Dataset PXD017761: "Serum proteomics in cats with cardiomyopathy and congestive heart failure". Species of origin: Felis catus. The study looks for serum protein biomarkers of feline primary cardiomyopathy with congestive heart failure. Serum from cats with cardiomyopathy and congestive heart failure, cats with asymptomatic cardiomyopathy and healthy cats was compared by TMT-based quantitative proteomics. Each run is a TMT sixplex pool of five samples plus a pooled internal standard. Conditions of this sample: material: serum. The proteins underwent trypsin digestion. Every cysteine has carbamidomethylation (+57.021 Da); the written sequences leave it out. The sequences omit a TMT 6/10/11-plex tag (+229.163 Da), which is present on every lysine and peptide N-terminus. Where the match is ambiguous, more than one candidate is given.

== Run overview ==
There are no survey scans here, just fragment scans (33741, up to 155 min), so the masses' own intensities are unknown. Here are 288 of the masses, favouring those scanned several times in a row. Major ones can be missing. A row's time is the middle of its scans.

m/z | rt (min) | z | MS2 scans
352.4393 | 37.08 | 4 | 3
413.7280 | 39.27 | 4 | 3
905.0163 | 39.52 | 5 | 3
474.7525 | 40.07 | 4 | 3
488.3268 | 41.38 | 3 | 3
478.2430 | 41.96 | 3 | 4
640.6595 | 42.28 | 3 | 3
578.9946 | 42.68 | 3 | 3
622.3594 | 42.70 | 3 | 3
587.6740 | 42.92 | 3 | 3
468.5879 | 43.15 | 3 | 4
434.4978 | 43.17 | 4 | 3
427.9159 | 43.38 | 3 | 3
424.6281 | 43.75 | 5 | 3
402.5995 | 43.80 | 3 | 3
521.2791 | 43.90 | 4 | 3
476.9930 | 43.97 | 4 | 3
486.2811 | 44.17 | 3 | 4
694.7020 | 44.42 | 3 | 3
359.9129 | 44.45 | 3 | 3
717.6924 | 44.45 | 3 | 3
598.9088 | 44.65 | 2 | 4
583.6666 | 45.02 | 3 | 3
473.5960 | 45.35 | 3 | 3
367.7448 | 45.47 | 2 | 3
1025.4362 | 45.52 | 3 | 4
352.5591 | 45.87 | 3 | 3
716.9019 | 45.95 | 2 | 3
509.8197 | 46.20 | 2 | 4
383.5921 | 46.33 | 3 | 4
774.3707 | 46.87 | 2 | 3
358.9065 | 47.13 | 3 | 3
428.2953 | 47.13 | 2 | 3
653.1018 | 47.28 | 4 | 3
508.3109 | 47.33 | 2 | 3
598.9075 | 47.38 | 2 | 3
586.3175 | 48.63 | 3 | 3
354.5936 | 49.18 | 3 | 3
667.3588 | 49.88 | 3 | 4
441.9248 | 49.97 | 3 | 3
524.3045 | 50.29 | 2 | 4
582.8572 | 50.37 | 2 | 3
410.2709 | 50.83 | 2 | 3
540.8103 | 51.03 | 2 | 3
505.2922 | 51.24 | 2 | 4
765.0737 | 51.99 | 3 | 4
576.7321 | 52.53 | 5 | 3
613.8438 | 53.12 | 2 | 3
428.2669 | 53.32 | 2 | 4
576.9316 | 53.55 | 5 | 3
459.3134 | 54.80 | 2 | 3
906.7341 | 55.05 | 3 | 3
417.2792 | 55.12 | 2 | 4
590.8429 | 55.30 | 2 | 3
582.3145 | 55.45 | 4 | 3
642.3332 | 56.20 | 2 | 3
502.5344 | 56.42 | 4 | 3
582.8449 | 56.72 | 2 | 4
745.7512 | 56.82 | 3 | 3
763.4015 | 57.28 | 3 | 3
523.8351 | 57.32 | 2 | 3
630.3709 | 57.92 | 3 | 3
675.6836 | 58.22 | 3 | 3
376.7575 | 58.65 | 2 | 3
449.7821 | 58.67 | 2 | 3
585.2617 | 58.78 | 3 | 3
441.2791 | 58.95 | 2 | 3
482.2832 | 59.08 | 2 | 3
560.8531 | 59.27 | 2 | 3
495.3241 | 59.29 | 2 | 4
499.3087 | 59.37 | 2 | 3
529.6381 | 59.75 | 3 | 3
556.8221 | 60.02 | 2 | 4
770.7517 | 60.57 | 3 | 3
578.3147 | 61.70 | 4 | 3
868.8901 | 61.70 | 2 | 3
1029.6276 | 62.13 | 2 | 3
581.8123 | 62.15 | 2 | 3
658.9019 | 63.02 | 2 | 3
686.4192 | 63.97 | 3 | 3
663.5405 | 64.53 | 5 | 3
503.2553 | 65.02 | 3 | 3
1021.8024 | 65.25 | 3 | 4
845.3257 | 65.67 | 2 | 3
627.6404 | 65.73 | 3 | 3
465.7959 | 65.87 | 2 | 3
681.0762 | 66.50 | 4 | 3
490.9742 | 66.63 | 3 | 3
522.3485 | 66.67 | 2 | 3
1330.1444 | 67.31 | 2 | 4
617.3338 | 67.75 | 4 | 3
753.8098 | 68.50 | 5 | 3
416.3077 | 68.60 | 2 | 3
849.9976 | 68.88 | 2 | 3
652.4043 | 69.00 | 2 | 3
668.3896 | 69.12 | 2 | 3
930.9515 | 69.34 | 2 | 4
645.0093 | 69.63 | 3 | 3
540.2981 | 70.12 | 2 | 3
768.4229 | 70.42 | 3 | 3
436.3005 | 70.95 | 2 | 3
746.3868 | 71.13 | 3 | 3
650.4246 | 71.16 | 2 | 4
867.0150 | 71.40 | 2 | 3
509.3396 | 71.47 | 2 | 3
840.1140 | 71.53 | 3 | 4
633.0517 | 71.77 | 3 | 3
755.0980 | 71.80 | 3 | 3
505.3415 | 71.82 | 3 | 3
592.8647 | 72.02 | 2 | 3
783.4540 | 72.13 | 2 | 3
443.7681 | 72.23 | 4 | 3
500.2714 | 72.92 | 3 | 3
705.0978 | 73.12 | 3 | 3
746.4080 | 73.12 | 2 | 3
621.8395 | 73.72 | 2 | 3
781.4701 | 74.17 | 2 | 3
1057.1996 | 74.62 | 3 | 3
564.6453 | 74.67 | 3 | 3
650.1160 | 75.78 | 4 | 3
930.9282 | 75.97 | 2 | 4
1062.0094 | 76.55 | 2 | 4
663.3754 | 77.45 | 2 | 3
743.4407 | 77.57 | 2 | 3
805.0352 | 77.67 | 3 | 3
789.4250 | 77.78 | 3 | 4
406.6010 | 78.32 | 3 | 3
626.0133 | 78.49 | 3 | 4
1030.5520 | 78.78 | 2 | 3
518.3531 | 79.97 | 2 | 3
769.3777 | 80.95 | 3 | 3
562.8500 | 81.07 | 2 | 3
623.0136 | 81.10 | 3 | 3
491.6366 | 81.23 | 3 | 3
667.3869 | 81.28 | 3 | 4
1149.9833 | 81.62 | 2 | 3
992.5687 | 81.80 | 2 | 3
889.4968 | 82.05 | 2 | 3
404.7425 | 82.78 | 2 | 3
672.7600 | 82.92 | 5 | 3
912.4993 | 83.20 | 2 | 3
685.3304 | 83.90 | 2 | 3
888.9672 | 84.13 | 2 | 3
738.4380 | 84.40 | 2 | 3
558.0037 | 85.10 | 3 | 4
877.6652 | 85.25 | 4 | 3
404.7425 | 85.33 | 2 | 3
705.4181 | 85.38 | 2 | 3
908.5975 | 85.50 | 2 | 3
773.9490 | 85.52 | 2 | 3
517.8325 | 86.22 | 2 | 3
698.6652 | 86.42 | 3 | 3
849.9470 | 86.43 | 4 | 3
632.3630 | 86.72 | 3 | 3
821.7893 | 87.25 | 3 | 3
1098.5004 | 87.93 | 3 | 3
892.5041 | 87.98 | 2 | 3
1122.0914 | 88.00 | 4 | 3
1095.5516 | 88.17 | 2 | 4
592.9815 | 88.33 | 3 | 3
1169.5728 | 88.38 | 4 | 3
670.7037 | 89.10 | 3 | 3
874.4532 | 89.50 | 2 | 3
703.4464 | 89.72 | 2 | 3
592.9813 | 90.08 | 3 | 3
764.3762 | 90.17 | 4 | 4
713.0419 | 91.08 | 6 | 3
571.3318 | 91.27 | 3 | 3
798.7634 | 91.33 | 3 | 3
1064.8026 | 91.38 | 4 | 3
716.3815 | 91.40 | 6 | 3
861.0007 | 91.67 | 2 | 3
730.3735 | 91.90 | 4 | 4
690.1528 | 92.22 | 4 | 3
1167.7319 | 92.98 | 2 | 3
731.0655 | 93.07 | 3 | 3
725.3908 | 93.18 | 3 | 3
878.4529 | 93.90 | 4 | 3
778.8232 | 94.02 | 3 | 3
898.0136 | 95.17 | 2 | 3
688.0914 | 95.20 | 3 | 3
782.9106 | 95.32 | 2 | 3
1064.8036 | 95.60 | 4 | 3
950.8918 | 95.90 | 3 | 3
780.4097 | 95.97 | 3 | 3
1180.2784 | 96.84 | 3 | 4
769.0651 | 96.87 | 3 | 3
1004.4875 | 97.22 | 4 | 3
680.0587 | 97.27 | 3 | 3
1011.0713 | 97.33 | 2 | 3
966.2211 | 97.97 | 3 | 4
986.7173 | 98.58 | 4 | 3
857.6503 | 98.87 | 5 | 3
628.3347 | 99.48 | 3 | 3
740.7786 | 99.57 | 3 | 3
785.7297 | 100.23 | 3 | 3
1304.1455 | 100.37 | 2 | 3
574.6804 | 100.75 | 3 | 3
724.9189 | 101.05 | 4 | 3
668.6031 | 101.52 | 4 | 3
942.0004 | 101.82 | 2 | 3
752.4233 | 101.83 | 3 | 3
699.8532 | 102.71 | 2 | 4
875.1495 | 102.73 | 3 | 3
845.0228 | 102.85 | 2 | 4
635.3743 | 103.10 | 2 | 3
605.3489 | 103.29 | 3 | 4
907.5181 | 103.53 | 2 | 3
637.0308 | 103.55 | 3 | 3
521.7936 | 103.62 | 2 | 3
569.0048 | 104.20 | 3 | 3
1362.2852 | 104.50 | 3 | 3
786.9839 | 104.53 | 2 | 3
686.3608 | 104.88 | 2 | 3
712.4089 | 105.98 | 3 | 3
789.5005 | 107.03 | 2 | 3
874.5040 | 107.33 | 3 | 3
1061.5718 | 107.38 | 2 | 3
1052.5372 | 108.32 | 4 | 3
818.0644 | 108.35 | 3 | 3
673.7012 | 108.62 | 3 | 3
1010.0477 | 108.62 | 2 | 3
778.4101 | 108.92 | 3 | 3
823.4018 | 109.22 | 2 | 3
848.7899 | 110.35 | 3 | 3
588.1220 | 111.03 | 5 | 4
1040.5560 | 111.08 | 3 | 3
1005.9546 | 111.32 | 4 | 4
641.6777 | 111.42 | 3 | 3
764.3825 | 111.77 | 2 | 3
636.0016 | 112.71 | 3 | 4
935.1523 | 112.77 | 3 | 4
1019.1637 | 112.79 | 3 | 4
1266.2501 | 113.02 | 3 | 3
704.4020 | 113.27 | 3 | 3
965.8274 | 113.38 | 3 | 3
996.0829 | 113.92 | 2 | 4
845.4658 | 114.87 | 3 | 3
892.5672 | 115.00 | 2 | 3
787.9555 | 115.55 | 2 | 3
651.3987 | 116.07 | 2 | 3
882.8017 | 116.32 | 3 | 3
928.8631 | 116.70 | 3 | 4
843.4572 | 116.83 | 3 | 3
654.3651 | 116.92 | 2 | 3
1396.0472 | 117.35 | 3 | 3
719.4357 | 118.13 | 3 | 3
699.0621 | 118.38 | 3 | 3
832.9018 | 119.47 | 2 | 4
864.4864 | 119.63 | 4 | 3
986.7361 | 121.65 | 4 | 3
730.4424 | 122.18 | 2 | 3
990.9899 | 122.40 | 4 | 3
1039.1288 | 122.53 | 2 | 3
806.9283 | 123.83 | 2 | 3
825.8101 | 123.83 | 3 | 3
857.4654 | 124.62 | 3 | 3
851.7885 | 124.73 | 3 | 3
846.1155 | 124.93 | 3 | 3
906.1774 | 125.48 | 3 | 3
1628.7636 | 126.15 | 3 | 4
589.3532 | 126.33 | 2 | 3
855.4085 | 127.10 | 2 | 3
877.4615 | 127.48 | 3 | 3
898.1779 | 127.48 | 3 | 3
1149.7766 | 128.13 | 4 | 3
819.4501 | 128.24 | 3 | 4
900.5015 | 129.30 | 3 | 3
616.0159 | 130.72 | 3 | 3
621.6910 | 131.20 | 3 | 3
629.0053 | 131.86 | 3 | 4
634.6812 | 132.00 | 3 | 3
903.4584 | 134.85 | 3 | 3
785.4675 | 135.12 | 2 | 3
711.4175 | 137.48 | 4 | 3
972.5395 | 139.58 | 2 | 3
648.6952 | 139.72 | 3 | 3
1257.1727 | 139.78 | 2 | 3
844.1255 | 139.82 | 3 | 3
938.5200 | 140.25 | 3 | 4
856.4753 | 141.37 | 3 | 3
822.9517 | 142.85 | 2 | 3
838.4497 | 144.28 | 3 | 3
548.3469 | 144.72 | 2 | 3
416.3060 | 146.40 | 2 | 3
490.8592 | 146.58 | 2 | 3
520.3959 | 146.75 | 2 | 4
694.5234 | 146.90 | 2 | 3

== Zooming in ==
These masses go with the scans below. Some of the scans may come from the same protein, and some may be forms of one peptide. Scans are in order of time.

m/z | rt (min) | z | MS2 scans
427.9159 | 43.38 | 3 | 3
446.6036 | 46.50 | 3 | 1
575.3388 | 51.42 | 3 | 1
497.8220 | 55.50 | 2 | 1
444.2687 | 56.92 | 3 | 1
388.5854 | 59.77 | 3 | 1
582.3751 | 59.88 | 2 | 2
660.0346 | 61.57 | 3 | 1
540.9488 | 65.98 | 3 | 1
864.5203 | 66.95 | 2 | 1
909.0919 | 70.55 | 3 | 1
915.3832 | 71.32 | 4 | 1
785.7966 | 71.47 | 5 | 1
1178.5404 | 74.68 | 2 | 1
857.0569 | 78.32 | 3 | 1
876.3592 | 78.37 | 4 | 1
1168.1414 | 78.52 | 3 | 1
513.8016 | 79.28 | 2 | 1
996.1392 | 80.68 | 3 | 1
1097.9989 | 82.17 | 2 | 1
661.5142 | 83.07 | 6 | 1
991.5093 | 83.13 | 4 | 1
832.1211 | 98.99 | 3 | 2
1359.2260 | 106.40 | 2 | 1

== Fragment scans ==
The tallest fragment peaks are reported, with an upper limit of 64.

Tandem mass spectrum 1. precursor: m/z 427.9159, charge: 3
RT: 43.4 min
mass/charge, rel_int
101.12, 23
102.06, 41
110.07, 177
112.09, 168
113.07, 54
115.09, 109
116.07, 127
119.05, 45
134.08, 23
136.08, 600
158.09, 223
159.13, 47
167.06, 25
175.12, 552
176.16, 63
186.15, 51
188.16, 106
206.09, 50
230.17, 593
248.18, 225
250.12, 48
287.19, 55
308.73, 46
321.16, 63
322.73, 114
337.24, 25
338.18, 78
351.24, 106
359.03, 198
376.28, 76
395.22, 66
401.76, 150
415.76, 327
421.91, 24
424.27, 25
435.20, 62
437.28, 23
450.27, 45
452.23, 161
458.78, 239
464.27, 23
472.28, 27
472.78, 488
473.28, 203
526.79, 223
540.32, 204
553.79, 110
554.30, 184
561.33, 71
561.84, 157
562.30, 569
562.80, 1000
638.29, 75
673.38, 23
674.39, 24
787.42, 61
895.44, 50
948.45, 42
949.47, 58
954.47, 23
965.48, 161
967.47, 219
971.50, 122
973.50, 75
Likeliest peptide: GKGENYR - near certain, 99%
Fragment ions:
y(1) +R	175.12
y(2) +Y	338.18
y(3) +N	452.23
y(5) +GE	638.29
b(1) +G	287.19
b(2)^2 +K	322.73
b(3)^2 +G	351.24
b(4)^2 +E	415.76
b(5)^2 +N	472.78
b(6)^2 +Y	554.30
y(1)-NH3	158.09
y(2)-NH3	321.16
y(3)-NH3	435.20
b(5)-NH3^2	464.27
prec-H2O^3	421.91
imm E	102.06
imm R-NH3	112.09
imm Y	136.08
tag ion	230.17

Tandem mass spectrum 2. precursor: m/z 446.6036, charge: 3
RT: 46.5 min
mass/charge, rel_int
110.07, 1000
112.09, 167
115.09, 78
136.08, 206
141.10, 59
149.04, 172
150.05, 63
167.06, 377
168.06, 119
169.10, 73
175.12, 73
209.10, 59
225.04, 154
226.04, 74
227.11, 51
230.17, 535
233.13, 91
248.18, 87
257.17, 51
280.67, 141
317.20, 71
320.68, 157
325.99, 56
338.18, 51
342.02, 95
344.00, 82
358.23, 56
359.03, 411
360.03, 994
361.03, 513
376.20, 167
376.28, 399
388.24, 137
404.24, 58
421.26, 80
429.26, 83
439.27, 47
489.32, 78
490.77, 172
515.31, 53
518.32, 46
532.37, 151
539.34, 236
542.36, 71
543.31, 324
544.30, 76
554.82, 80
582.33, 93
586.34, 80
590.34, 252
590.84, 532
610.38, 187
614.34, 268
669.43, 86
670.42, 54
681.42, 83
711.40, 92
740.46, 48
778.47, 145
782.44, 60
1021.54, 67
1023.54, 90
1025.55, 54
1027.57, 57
Likeliest peptide: SSRPAAYK - near certain, 99%
Fragment ions:
y(1) +K	376.28
y(2) +Y	539.34
y(3) +A	610.38
y(4) +A	681.42
y(5) +P	778.47
b(1) +S	317.20
b(2) +S	404.24
b(3)^2 +R	280.67
b(3)-NH3	543.31
b(4)-NH3^2	320.68
b(5)-NH3	711.40
b(6)-NH3	782.44
imm R-NH3	112.09
imm Y	136.08
tag ion	230.17

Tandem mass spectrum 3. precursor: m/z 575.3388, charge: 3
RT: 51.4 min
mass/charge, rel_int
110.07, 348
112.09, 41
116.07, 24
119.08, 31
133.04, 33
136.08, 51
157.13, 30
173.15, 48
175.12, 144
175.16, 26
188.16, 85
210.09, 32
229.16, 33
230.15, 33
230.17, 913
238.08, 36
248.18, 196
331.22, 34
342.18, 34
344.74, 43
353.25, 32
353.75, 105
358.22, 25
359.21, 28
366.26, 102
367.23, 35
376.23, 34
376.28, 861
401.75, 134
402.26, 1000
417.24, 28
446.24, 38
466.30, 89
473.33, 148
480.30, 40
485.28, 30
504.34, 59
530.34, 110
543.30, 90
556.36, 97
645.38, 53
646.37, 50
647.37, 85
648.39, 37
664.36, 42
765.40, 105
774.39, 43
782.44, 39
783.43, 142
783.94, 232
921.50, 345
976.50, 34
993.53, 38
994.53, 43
Likeliest peptide: TKN[+0.9840]GVTCQK - very likely, 90%
Fragment ions:
y(1) +K	376.28
y(2) +Q	504.34
y(3) +C	664.36
y(4) +T	765.40
y(6) +GV	921.50
b(1) +T	331.22
b(2)^2 +K	344.74
b(3)^2 +N[+0.9840]	402.26
b(5)^2 +GV	480.30
imm C(cam)	133.04
tag ion	230.17

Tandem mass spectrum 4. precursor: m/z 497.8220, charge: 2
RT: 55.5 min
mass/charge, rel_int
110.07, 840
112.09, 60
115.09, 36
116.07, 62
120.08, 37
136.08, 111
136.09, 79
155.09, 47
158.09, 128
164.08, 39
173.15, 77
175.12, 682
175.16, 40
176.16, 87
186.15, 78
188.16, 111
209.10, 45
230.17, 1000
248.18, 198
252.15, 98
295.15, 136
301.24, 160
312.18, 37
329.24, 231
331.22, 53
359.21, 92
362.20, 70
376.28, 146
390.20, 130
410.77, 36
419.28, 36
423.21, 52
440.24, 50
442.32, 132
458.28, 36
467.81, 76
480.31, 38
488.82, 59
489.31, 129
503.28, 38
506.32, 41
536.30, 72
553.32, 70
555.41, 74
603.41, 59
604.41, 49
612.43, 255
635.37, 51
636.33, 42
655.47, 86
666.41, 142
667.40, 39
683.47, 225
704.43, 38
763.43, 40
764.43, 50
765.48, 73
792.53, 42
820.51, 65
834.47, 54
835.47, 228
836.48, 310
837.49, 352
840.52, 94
Likeliest peptide: VILGAHR - near certain, 99%
Fragment ions:
y(1) +R	175.12
y(2) +H	312.18
y(4) +GA	440.24
y(5) +L	553.32
y(6) +I	666.41
b(1) +V	329.24
b(2) +I	442.32
b(3) +L	555.41
b(4) +G	612.43
b(5) +A	683.47
b(6)^2 +H	410.77
y(1)-NH3	158.09
y(2)-NH3	295.15
y(4)-NH3	423.21
y(5)-NH3	536.30
a(1)	301.24
a(5)	655.47
prec-H2O^2	488.82
prec-NH3^2	489.31
internal AH	209.10
imm H	110.07
imm R-NH3	112.09
tag ion	230.17

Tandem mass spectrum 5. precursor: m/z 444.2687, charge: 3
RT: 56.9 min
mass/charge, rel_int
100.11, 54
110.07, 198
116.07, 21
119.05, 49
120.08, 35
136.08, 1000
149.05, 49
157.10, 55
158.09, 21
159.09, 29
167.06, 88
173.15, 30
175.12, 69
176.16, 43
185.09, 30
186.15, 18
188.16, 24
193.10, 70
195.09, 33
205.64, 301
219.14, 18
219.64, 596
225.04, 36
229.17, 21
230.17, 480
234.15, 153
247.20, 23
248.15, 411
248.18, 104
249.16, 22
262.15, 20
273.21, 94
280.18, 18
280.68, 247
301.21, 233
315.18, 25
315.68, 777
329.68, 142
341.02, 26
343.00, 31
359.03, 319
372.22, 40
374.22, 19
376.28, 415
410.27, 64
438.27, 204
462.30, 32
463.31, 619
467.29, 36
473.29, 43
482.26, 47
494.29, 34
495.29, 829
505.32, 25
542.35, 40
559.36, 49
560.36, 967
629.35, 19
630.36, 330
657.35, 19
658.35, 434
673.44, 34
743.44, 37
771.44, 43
Likeliest peptide: AHGYIPSK - near certain, 99%
Fragment ions:
y(1) +K	376.28
y(2) +S	463.31
y(3) +P	560.36
y(3)^2	280.68
y(4) +I	673.44
b(1) +A	301.21
b(2) +H	438.27
b(2)^2	219.64
b(3) +G	495.29
b(3)^2	248.15
b(4) +Y	658.35
b(4)^2	329.68
b(5) +I	771.44
y(3)-H2O	542.35
a(1)	273.21
a(2)	410.27
a(3)	467.29
a(4)	630.36
a(5)	743.44
internal PS-CO	157.10
internal PS	185.09
internal HG	195.09
imm H	110.07
imm Y	136.08
tag ion	230.17

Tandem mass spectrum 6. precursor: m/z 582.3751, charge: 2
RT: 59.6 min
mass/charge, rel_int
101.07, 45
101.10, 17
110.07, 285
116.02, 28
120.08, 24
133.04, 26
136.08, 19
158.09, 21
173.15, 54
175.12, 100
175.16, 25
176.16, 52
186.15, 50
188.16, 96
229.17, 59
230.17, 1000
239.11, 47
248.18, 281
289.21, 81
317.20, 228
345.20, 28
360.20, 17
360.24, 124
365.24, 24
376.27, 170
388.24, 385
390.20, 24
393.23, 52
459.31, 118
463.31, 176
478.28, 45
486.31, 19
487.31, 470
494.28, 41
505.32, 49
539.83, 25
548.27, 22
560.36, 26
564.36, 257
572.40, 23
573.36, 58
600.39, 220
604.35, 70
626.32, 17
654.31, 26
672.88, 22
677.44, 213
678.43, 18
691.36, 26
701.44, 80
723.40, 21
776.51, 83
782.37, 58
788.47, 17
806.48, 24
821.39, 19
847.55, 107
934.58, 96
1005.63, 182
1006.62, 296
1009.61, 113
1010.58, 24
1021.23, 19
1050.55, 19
Likeliest peptide: SAVITSK - near certain, 99%
Fragment ions:
y(1) +K	376.27
y(2) +S	463.31
y(3) +T	564.36
y(4) +I	677.44
y(5) +V	776.51
y(6) +A	847.55
b(1) +S	317.20
b(2) +A	388.24
b(3) +V	487.31
b(4) +I	600.39
b(5) +T	701.44
b(6) +S	788.47
a(1)	289.21
a(2)	360.24
a(3)	459.31
a(4)	572.40
prec-H2O^2	573.36
tag ion	230.17

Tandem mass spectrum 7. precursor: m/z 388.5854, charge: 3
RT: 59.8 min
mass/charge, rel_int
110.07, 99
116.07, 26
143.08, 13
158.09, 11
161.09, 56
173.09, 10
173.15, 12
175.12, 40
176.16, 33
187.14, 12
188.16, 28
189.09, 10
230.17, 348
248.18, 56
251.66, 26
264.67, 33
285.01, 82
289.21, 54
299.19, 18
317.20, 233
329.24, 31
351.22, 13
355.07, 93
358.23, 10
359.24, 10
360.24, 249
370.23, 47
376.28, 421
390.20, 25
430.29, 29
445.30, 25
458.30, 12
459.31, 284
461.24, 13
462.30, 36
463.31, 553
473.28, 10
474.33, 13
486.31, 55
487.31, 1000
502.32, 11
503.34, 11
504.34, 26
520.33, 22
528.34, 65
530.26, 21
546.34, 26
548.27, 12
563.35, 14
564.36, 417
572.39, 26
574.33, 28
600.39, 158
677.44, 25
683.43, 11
The same neutral mass as scan 6, at another charge and at about the same time. The peaks in common include that scan's b(1), b(3), b(4), y(1), y(2), y(3) and y(4).
Likeliest peptide: SAVITSK - near certain, 98%
Fragment ions:
y(1) +K	376.28
y(2) +S	463.31
y(3) +T	564.36
y(4) +I	677.44
b(1) +S	317.20
b(3) +AV	487.31
b(4) +I	600.39
y(2)-H2O	445.30
y(3)-H2O	546.34
b(2)-H2O	370.23
b(5)-H2O	683.43
a(1)	289.21
a(2)	360.24
a(3)	459.31
a(4)	572.39
internal TS-CO	161.09
internal TS	189.09
tag ion	230.17

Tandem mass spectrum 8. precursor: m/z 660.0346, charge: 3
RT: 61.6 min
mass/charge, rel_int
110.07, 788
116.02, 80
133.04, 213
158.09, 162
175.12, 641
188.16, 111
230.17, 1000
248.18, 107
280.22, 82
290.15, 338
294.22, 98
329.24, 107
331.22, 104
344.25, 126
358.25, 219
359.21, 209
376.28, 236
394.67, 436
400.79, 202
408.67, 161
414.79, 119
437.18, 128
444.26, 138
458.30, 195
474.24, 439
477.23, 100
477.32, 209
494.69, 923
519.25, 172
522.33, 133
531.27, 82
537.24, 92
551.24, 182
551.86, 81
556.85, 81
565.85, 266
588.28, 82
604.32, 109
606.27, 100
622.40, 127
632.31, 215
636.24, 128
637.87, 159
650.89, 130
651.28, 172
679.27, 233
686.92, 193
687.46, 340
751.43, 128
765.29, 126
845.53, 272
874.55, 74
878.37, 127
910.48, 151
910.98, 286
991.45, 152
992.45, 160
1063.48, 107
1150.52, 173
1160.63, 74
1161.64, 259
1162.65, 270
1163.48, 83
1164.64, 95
Likeliest peptide: KQLSAGSIEECAAR - near certain, 99%
Fragment ions:
y(1) +R	175.12
y(4) +CAA	477.23
y(5) +E	606.27
y(9)	992.45
y(10) +A	1063.48
y(11) +S	1150.52
y(12)^2 +L	632.31
b(1)^2 +K	294.22
b(2)^2 +Q	358.25
b(3)^2 +L	414.79
b(4)^2 +S	458.30
b(6)^2 +AG	522.33
b(7)^2 +S	565.85
b(8)^2 +I	622.40
b(9)^2 +E	686.92
b(10)^2 +E	751.43
y(1)-NH3	158.09
b(7)-H2O^2	556.85
imm C(cam)	133.04
tag ion	230.17
Looks chimeric with: ECCHGDLLECADDR, charge 3, m/z 660.28; its peaks: y(2) 290.15, b(2) 519.25, y(5) 636.24, b(3) 679.27, y(6) 765.29, y(7) 878.37, y(8) 991.45

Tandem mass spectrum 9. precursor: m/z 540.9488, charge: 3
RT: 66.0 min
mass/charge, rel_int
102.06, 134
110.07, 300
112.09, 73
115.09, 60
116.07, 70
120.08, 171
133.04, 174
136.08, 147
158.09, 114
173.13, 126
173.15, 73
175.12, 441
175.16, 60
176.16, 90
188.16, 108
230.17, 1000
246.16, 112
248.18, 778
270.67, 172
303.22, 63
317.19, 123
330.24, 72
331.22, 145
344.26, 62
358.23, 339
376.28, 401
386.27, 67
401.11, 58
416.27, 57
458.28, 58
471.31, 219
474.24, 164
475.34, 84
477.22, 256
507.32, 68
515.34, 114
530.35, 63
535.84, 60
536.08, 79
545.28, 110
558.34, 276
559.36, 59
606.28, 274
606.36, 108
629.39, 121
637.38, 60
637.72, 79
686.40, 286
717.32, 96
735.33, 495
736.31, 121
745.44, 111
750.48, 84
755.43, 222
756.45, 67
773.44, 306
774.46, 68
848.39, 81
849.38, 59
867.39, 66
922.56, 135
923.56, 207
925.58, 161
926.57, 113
Likeliest peptide: QLSAGSIEECAAR - near certain, 99%
Fragment ions:
y(1) +R	175.12
y(2) +A	246.16
y(3) +A	317.19
y(4) +C	477.22
y(7) +IEE	848.39
b(1) +Q	358.23
b(2) +L	471.31
b(3) +S	558.34
b(4) +A	629.39
b(5) +G	686.40
b(6) +S	773.44
y(1)-NH3	158.09
b(6)-H2O	755.43
a(1)	330.24
a(3)	530.35
a(6)	745.44
imm E	102.06
imm R-NH3	112.09
imm C(cam)	133.04
tag ion	230.17

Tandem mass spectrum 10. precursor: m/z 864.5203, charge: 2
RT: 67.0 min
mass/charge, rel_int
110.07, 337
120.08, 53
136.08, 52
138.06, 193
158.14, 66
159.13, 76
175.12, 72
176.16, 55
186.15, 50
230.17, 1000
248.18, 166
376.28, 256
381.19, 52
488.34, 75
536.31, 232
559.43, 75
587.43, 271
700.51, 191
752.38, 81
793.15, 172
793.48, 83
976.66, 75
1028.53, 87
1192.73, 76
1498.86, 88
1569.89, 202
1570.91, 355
Likeliest peptide: KIYLSECK - near certain, 99%
Fragment ions:
y(1) +K	376.28
y(2) +C	536.31
y(4) +SE	752.38
y(6) +YL	1028.53
b(1) +K	587.43
b(2) +I	700.51
b(4) +YL	976.66
b(6) +SE	1192.73
a(1)	559.43
imm Y	136.08
tag ion	230.17

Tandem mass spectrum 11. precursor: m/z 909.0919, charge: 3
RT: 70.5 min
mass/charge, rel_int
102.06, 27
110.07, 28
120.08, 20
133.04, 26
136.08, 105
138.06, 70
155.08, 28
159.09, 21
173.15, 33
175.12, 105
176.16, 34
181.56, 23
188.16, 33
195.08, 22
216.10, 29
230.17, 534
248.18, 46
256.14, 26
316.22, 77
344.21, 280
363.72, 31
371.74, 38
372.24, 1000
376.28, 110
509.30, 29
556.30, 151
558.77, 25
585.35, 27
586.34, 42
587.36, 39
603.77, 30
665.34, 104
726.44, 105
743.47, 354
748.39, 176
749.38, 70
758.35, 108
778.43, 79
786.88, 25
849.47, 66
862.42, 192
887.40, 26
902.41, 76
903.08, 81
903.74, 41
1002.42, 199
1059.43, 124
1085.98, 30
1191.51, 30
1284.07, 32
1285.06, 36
Likeliest peptide: NPDSDEDGPWCYTTDPNKR - very likely, 90%
Fragment ions:
y(1) +R	175.12
y(4) +PNK	743.47
y(4)^2	372.24
y(12)^2	862.42
y(18)^2	1191.51
b(1) +N	344.21
b(3) +PD	556.30
b(5) +SD	758.35
b(6) +E	887.40
b(7) +D	1002.42
b(8) +G	1059.43
y(4)-NH3	726.44
y(4)-NH3^2	363.72
a(1)	316.22
prec-H2O^3	903.08
internal GP	155.08
imm E	102.06
imm C(cam)	133.04
imm Y	136.08
imm W	159.09
tag ion	230.17

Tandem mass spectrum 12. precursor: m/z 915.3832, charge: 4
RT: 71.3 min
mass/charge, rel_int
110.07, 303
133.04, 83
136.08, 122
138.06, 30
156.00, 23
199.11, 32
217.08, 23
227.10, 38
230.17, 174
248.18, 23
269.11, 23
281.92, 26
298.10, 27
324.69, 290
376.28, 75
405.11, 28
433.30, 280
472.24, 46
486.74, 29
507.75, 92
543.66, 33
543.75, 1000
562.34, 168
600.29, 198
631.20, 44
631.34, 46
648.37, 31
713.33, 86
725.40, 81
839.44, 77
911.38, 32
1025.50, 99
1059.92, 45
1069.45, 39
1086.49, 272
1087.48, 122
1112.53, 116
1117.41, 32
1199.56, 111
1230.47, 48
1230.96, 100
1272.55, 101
Likeliest peptide: RFDYCDIPECEDECMHCSGENYEGK - near certain, 99%
Fragment ions:
y(1) +K	376.28
y(2) +G	433.30
y(3) +E	562.34
y(4) +Y	725.40
y(5) +N	839.44
y(7) +GE	1025.50
y(8) +S	1112.53
y(9) +C	1272.55
y(16)^2	1117.41
y(18)^2 +PE	1230.47
b(3) +RFD	648.37
b(3)^2	324.69
b(6) +YCD	1086.49
b(6)^2	543.75
b(7) +I	1199.56
b(7)^2	600.29
b(9)^2 +PE	713.33
b(14)^2	1059.92
b(3)-NH3	631.34
b(6)-NH3	1069.45
internal PE-CO	199.11
internal PE	227.10
internal MH	269.11
internal HC	298.10
internal CED	405.11
internal PECED	631.20
imm H	110.07
imm C(cam)	133.04
imm Y	136.08
tag ion	230.17

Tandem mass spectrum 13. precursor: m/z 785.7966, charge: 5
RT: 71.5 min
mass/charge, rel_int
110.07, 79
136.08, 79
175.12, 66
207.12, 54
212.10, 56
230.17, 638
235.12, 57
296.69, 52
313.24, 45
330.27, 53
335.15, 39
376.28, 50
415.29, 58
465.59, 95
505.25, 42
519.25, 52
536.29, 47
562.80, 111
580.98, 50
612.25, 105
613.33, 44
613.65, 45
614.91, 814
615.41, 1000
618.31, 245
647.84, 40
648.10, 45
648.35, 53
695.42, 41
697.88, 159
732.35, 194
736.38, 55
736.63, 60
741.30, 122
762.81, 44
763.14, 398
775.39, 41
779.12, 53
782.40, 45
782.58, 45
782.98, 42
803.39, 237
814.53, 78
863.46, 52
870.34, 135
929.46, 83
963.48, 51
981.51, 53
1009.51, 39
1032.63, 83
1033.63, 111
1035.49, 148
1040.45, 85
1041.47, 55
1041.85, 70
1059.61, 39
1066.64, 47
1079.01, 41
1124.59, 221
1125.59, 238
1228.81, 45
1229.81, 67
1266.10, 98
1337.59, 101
Likeliest peptide: WSDNAPHKPNYSPDKYPAEGLEENYCR - very likely, 90%
Fragment ions:
y(1) +R	175.12
y(2) +C	335.15
y(4) +NY	612.25
y(5) +E	741.30
y(6) +E	870.34
y(8) +GL	1040.45
y(11) +PAE	1337.59
y(13)^2 +KY	929.46
y(15)^2 +PD	1035.49
y(16)^2 +S	1079.01
y(19)^2 +PNY	1266.10
y(20)^3 +K	963.48
b(3) +WSD	618.31
b(4) +N	732.35
b(5) +A	803.39
b(7)^2 +PH	519.25
b(8)^2 +K	697.88
b(8)^3	465.59
b(16)^3	863.46
b(20)^3	981.51
a(5)	775.39
imm H	110.07
imm Y	136.08
tag ion	230.17

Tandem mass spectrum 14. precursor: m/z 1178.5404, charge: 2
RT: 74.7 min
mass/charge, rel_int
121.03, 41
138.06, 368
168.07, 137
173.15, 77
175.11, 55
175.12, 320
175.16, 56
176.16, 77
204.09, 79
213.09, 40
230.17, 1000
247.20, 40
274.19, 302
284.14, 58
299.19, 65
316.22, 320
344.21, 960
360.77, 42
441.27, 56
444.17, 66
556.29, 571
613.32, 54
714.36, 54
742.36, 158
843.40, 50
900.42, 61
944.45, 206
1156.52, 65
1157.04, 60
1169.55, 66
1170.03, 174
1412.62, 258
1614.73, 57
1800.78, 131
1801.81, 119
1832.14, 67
Likeliest peptide: NPDGETTPWCYTTNSEVR - near certain, 99%
Fragment ions:
y(1) +R	175.12
y(2) +V	274.19
y(11)	1412.62
y(13) +TT	1614.73
y(15) +GE	1800.78
b(1) +N	344.21
b(2) +P	441.27
b(3) +D	556.29
b(4) +G	613.32
b(5) +E	742.36
b(6) +T	843.40
b(7) +T	944.45
a(1)	316.22
a(5)	714.36
prec-H2O^2	1169.55
prec-NH3^2	1170.03
internal PW	284.14
internal PWC	444.17
tag ion	230.17

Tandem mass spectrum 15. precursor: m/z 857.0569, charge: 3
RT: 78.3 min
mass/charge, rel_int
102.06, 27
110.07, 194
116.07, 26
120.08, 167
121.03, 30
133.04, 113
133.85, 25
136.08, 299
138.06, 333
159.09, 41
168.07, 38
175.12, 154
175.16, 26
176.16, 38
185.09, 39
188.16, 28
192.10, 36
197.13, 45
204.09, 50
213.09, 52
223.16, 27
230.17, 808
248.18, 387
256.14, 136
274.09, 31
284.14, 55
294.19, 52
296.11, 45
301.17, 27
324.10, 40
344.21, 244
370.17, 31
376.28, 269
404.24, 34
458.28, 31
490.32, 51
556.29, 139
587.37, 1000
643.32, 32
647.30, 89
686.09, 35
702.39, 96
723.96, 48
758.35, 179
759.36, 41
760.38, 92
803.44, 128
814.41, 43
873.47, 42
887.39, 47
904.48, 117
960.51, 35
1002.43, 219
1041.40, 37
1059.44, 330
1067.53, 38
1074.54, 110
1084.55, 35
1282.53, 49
Against scan 11, this peptide measures about 156.11 Da lighter. The peaks in common include that scan's b(1), b(3), b(5), b(6), b(7) and b(8). Shifted by that mass, divided by the ion's charge: scan 11's y(4) to 587.37 (y(3) here), y(4)^2 to 294.19 (y(3)^2 here).
Likeliest peptide: NPDSDEDGPWCYTTDPNK - near certain, 99%
Fragment ions:
y(1) +K	376.28
y(2) +N	490.32
y(3) +P	587.37
y(3)^2	294.19
y(4) +D	702.39
y(5) +T	803.44
y(6) +T	904.48
b(1) +N	344.21
b(3) +PD	556.29
b(4) +S	643.32
b(5) +D	758.35
b(6) +E	887.39
b(7) +D	1002.43
b(8) +G	1059.44
internal PD-CO	185.09
internal PD	213.09
internal PW-CO	256.14
internal PW	284.14
internal CY	324.10
imm E	102.06
imm C(cam)	133.04
imm Y	136.08
imm W	159.09
tag ion	230.17

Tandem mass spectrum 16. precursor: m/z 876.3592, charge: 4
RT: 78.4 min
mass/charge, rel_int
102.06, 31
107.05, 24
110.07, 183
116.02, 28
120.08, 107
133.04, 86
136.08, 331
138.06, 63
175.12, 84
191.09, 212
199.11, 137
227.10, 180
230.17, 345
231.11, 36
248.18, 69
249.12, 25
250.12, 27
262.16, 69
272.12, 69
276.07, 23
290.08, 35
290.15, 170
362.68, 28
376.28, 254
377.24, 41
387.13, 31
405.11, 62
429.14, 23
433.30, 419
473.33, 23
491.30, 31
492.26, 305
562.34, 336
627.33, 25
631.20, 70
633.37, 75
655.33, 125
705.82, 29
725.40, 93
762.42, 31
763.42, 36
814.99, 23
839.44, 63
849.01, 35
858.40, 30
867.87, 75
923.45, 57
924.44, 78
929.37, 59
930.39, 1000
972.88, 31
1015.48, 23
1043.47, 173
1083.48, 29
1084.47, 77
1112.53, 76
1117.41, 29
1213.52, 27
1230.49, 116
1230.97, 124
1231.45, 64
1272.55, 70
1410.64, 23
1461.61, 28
Against scan 12, this peptide measures about 156.10 Da lighter. Shared peaks include that scan's y(2), y(3), y(4), y(5), y(8), y(9), y(16)^2 and y(18)^2. Shifted by that mass: scan 12's b(3) to 492.26 (b(2) here), b(6) to 930.39 (b(5) here), b(7) to 1043.47 (b(6) here).
Likeliest peptide: FDYCDIPECEDECMHCSGENYEGK - near certain, 99%
Fragment ions:
y(1) +K	376.28
y(2) +G	433.30
y(3) +E	562.34
y(4) +Y	725.40
y(5) +N	839.44
y(8) +SGE	1112.53
y(9) +C	1272.55
y(14)^2	972.88
y(16)^2 +CE	1117.41
y(18)^2 +PE	1230.49
b(1) +F	377.24
b(2) +D	492.26
b(3) +Y	655.33
b(5) +CD	930.39
b(6) +I	1043.47
a(3)	627.33
a(6)	1015.48
internal PE-CO	199.11
internal PE	227.10
internal CD	276.07
internal EC	290.08
internal PEC	387.13
internal CED	405.11
internal CMH	429.14
internal PECED	631.20
imm E	102.06
imm H	110.07
imm F	120.08
imm C(cam)	133.04
imm Y	136.08
tag ion	230.17

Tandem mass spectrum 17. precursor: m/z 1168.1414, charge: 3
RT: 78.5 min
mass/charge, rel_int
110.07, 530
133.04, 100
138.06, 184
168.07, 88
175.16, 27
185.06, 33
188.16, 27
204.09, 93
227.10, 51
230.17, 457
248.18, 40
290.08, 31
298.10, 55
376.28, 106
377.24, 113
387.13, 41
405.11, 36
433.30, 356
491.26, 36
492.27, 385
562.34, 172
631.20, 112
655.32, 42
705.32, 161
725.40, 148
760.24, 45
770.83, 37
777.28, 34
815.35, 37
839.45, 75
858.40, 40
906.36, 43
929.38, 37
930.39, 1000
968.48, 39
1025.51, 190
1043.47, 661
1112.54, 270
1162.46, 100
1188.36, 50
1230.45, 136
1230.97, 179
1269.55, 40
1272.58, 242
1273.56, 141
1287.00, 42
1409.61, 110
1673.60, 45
Same neutral mass as scan 16, at another charge and at about the same time. The peaks in common include that scan's b(5), b(6), y(1), y(2), y(3), y(4), y(5) and y(8).
Likeliest peptide: FDYCDIPECEDECMHCSGENYEGK - near certain, 99%
Fragment ions:
y(1) +K	376.28
y(2) +G	433.30
y(3) +E	562.34
y(4) +Y	725.40
y(5) +N	839.45
y(6) +E	968.48
y(7) +G	1025.51
y(8) +S	1112.54
y(9) +C	1272.58
y(10) +H	1409.61
y(10)^2	705.32
y(11)^2 +M	770.83
y(18)^2	1230.45
y(19)^2 +I	1287.00
b(1) +F	377.24
b(2) +D	492.27
b(3) +Y	655.32
b(4) +C	815.35
b(5) +D	930.39
b(6) +I	1043.47
b(8) +PE	1269.55
y(13)-H2O^2	906.36
prec-NH3^3	1162.46
internal PE	227.10
internal EC	290.08
internal HC	298.10
internal PEC	387.13
internal CED	405.11
internal PECED	631.20
internal PECEDE	760.24
imm H	110.07
imm C(cam)	133.04
tag ion	230.17

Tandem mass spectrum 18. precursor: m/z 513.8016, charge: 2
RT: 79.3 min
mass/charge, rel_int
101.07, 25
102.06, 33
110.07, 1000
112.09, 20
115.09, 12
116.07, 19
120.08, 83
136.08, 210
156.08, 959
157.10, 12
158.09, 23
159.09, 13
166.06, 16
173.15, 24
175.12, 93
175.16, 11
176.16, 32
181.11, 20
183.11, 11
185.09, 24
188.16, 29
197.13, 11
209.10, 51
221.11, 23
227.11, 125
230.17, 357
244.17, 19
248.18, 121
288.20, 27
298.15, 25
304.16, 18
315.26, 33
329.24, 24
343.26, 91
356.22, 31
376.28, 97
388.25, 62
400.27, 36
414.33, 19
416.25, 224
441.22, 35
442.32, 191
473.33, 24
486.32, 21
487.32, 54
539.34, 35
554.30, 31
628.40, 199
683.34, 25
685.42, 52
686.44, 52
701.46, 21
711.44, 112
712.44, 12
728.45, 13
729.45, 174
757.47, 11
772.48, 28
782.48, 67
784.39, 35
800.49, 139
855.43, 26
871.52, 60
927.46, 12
Likeliest peptide: WVLTAAH - very likely, 95%
Fragment ions:
y(1) +H	156.08
y(2) +A	227.11
y(3) +A	298.15
b(1) +W	416.25
b(3) +VL	628.40
b(4) +T	729.45
b(5) +A	800.49
b(6) +A	871.52
y(2)-H2O	209.10
b(4)-H2O	711.44
b(5)-H2O	782.48
a(1)	388.25
a(2)	487.32
a(4)	701.46
imm H	110.07
imm W	159.09
tag ion	230.17

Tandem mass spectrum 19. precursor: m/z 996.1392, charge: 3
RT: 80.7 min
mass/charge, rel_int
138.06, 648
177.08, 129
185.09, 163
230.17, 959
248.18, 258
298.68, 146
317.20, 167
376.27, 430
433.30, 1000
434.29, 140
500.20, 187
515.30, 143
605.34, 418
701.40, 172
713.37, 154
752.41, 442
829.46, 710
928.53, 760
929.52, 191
Likeliest peptide: SPTVSQVPSAEDPSESDCMFGN[+0.9840]GK isolated at M+1 - very likely, 90%
Fragment ions:
y(1) +K	376.27
y(2) +G	433.30
y(4) +GN[+0.9840]	605.34
y(5) +F	752.41
b(1) +S	317.20
b(3) +PT	515.30
b(5) +VS	701.40
b(6) +Q	829.46
b(7) +V	928.53
internal PS	185.09
tag ion	230.17

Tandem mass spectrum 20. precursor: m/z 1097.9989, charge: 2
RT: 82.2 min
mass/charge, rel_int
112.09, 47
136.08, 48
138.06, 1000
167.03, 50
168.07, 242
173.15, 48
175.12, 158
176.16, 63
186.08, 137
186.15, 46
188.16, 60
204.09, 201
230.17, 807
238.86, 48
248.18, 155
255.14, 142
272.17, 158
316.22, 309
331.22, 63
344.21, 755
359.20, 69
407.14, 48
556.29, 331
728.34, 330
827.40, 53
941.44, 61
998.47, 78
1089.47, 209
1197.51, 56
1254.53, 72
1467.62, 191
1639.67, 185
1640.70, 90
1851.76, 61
Likeliest peptide: NPDGDVNGPWCYTMSPR - near certain, 99%
Fragment ions:
y(1) +R	175.12
y(2) +P	272.17
y(3) +S	359.20
y(9)	1197.51
y(10) +G	1254.53
y(14)	1639.67
y(16) +PD	1851.76
b(1) +N	344.21
b(3) +PD	556.29
b(5) +GD	728.34
b(6) +V	827.40
b(7) +N	941.44
b(8) +G	998.47
y(2)-NH3	255.14
a(1)	316.22
prec-NH3^2	1089.47
imm R-NH3	112.09
imm Y	136.08
tag ion	230.17

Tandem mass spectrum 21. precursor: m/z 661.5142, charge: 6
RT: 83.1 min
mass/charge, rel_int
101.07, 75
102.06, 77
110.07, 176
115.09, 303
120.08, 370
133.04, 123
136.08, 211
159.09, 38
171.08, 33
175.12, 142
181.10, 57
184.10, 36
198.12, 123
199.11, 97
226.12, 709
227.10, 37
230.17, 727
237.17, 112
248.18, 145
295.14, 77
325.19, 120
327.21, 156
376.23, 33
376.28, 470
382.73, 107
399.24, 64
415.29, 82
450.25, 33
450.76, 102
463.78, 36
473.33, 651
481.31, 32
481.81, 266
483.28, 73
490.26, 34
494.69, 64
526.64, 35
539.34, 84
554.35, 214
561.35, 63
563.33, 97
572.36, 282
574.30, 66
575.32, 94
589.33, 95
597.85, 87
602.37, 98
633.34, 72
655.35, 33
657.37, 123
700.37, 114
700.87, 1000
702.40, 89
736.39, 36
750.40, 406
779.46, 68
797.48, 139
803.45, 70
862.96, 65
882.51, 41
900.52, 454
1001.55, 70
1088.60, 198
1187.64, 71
Likeliest peptide: KLFDYCDVPQCASASFDCGKPQVEPK isolated at M+1 - very likely, 90%
Fragment ions:
y(1) +K	376.28
y(2) +P	473.33
y(2)^2	237.17
y(3) +E	602.37
y(6)^2 +PQV	463.78
b(4)^2	481.81
b(5)^2 +Y	563.33
b(7)^2 +CD	700.87
b(8)^2 +V	750.40
b(10)^2 +PQ	862.96
b(3)-H2O^2	415.29
internal VPQ	325.19
internal CGK	575.32
imm Q	101.07
imm E	102.06
imm F	120.08
imm C(cam)	133.04
imm Y	136.08
tag ion	230.17

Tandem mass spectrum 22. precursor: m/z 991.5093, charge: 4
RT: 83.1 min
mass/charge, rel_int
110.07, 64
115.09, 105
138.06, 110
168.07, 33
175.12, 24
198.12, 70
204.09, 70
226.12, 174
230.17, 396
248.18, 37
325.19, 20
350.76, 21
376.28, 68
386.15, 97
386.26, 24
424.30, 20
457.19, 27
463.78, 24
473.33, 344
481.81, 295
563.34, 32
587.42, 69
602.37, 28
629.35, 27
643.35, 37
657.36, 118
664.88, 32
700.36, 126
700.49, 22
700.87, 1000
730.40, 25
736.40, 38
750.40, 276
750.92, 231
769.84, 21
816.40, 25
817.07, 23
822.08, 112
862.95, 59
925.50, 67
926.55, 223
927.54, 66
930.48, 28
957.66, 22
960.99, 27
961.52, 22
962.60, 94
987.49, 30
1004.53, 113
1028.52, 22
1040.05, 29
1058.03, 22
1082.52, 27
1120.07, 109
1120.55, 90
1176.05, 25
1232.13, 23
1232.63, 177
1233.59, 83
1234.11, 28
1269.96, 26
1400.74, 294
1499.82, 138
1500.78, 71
Likeliest peptide: KLFDYCDVPQCASASFDCGKPQVEPK - near certain, 99%
Fragment ions:
y(1) +K	376.28
y(2) +P	473.33
y(3) +E	602.37
y(6) +PQV	926.55
y(6)^2	463.78
y(12)^2	925.50
y(14)^2 +SA	1004.53
y(15)^2 +A	1040.05
y(16)^2 +C	1120.07
y(18)^2 +PQ	1232.63
y(18)^3	822.08
b(1) +K	587.42
b(2)^2 +L	350.76
b(3)^2 +F	424.30
b(4) +D	962.60
b(4)^2	481.81
b(5)^2 +Y	563.34
b(6)^2 +C	643.35
b(7) +D	1400.74
b(7)^2	700.87
b(8) +V	1499.82
b(8)^2	750.40
b(10)^2 +PQ	862.95
internal PQ-CO	198.12
internal PQ	226.12
internal VPQ	325.19
internal PQC	386.15
internal PQCA	457.19
tag ion	230.17

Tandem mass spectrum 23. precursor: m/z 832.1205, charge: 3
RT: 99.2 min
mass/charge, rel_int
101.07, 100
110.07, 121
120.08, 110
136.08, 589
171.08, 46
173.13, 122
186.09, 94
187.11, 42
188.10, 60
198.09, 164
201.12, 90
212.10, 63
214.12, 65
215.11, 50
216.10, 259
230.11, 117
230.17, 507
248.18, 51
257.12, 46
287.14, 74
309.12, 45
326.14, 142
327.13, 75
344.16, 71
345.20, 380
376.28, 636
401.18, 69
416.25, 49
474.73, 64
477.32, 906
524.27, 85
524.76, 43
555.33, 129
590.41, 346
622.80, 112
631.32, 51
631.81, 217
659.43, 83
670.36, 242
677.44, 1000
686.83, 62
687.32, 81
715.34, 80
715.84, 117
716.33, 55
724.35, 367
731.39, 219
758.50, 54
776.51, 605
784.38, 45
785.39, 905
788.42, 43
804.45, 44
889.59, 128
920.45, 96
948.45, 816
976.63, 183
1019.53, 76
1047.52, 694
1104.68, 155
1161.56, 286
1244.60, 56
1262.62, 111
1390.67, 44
Likeliest peptide: DPLDDYVNTQGASLVSLTK - near certain, 99%
Fragment ions:
y(1) +K	376.28
y(2) +T	477.32
y(3) +L	590.41
y(4) +S	677.44
y(5) +V	776.51
y(6) +L	889.59
y(7) +S	976.63
y(9) +GA	1104.68
b(1) +D	345.20
b(3) +PL	555.33
b(4) +D	670.36
b(5) +D	785.39
b(6) +Y	948.45
b(7) +V	1047.52
b(8) +N	1161.56
b(9) +T	1262.62
b(10) +Q	1390.67
y(4)-H2O	659.43
y(5)-H2O	758.50
b(9)-H2O	1244.60
a(6)	920.45
a(7)	1019.53
internal SL-CO	173.13
internal QG	186.09
internal VS	187.11
internal NT-CO	188.10
internal NT-H2O	198.09
internal SL	201.12
internal TQ-H2O	212.10
internal VN	214.12
internal NT	216.10
internal TQ	230.11
internal QGA	257.12
internal TQG	287.14
internal NTQ-H2O	326.14
internal NTQ	344.16
internal NTQG	401.18
imm Q	101.07
imm Y	136.08
tag ion	230.17

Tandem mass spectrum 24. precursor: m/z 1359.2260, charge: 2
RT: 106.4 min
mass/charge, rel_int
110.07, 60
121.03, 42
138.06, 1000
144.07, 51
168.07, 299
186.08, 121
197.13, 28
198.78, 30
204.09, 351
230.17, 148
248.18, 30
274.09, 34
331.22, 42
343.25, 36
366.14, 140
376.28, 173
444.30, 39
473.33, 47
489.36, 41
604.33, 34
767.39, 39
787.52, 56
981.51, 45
Likeliest peptide: TLCYITGWGDTQGTFGAGLLK - very likely, 90%
Fragment ions:
y(1) +K	376.28
y(2) +L	489.36
y(6)	787.52
b(1) +T	331.22
b(2) +L	444.30
b(3) +C	604.33
b(4) +Y	767.39
b(6) +IT	981.51
tag ion	230.17

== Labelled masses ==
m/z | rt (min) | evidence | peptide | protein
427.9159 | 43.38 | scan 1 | GKGENYR | PLG
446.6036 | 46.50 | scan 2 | SSRPAAYK | PLG
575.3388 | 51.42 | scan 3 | TKN[+0.9840]GVTCQK | PLG
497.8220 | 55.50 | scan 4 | VILGAHR | PLG
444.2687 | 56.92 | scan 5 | AHGYIPSK | PLG
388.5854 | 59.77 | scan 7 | SAVITSK | PLG
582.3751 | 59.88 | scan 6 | SAVITSK | PLG
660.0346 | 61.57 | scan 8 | KQLSAGSIEECAAR | PLG
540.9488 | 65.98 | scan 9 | QLSAGSIEECAAR | PLG
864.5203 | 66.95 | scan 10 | KIYLSECK | PLG
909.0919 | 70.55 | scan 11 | NPDSDEDGPWCYTTDPNKR | PLG
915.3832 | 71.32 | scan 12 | RFDYCDIPECEDECMHCSGENYEGK | PLG
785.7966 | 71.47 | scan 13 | WSDNAPHKPNYSPDKYPAEGLEENYCR | PLG
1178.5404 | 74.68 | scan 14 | NPDGETTPWCYTTNSEVR | PLG
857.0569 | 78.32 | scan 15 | NPDSDEDGPWCYTTDPNK | PLG
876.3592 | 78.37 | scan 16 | FDYCDIPECEDECMHCSGENYEGK | PLG
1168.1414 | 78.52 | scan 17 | FDYCDIPECEDECMHCSGENYEGK | PLG
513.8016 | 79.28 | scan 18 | WVLTAAH | PLG
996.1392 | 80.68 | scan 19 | SPTVSQVPSAEDPSESDCMFGN[+0.9840]GK isolated at M+1 | PLG
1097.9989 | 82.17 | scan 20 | NPDGDVNGPWCYTMSPR | PLG
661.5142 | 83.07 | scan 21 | KLFDYCDVPQCASASFDCGKPQVEPK isolated at M+1 | PLG
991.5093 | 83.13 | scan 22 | KLFDYCDVPQCASASFDCGKPQVEPK | PLG
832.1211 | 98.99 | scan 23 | DPLDDYVNTQGASLVSLTK | PLG
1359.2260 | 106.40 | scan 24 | TLCYITGWGDTQGTFGAGLLK | PLG

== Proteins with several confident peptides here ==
- Scans 1, 2, 3, 4, 5, 6, 7, 8, 9, 10, 11, 12, 13, 14, 15, 16, 17, 18, 19, 20, 21, 22, 23 and 24: 21 peptides of Plasminogen (PLG, A0ABI7ZLQ3). These scans cover residues 20-52, 97-104, 118-196, 216-223, 278-284, 326-343, 466-489, 535-577, 618-624, 629-643, 676-682 and 699-719 of its 812 residues.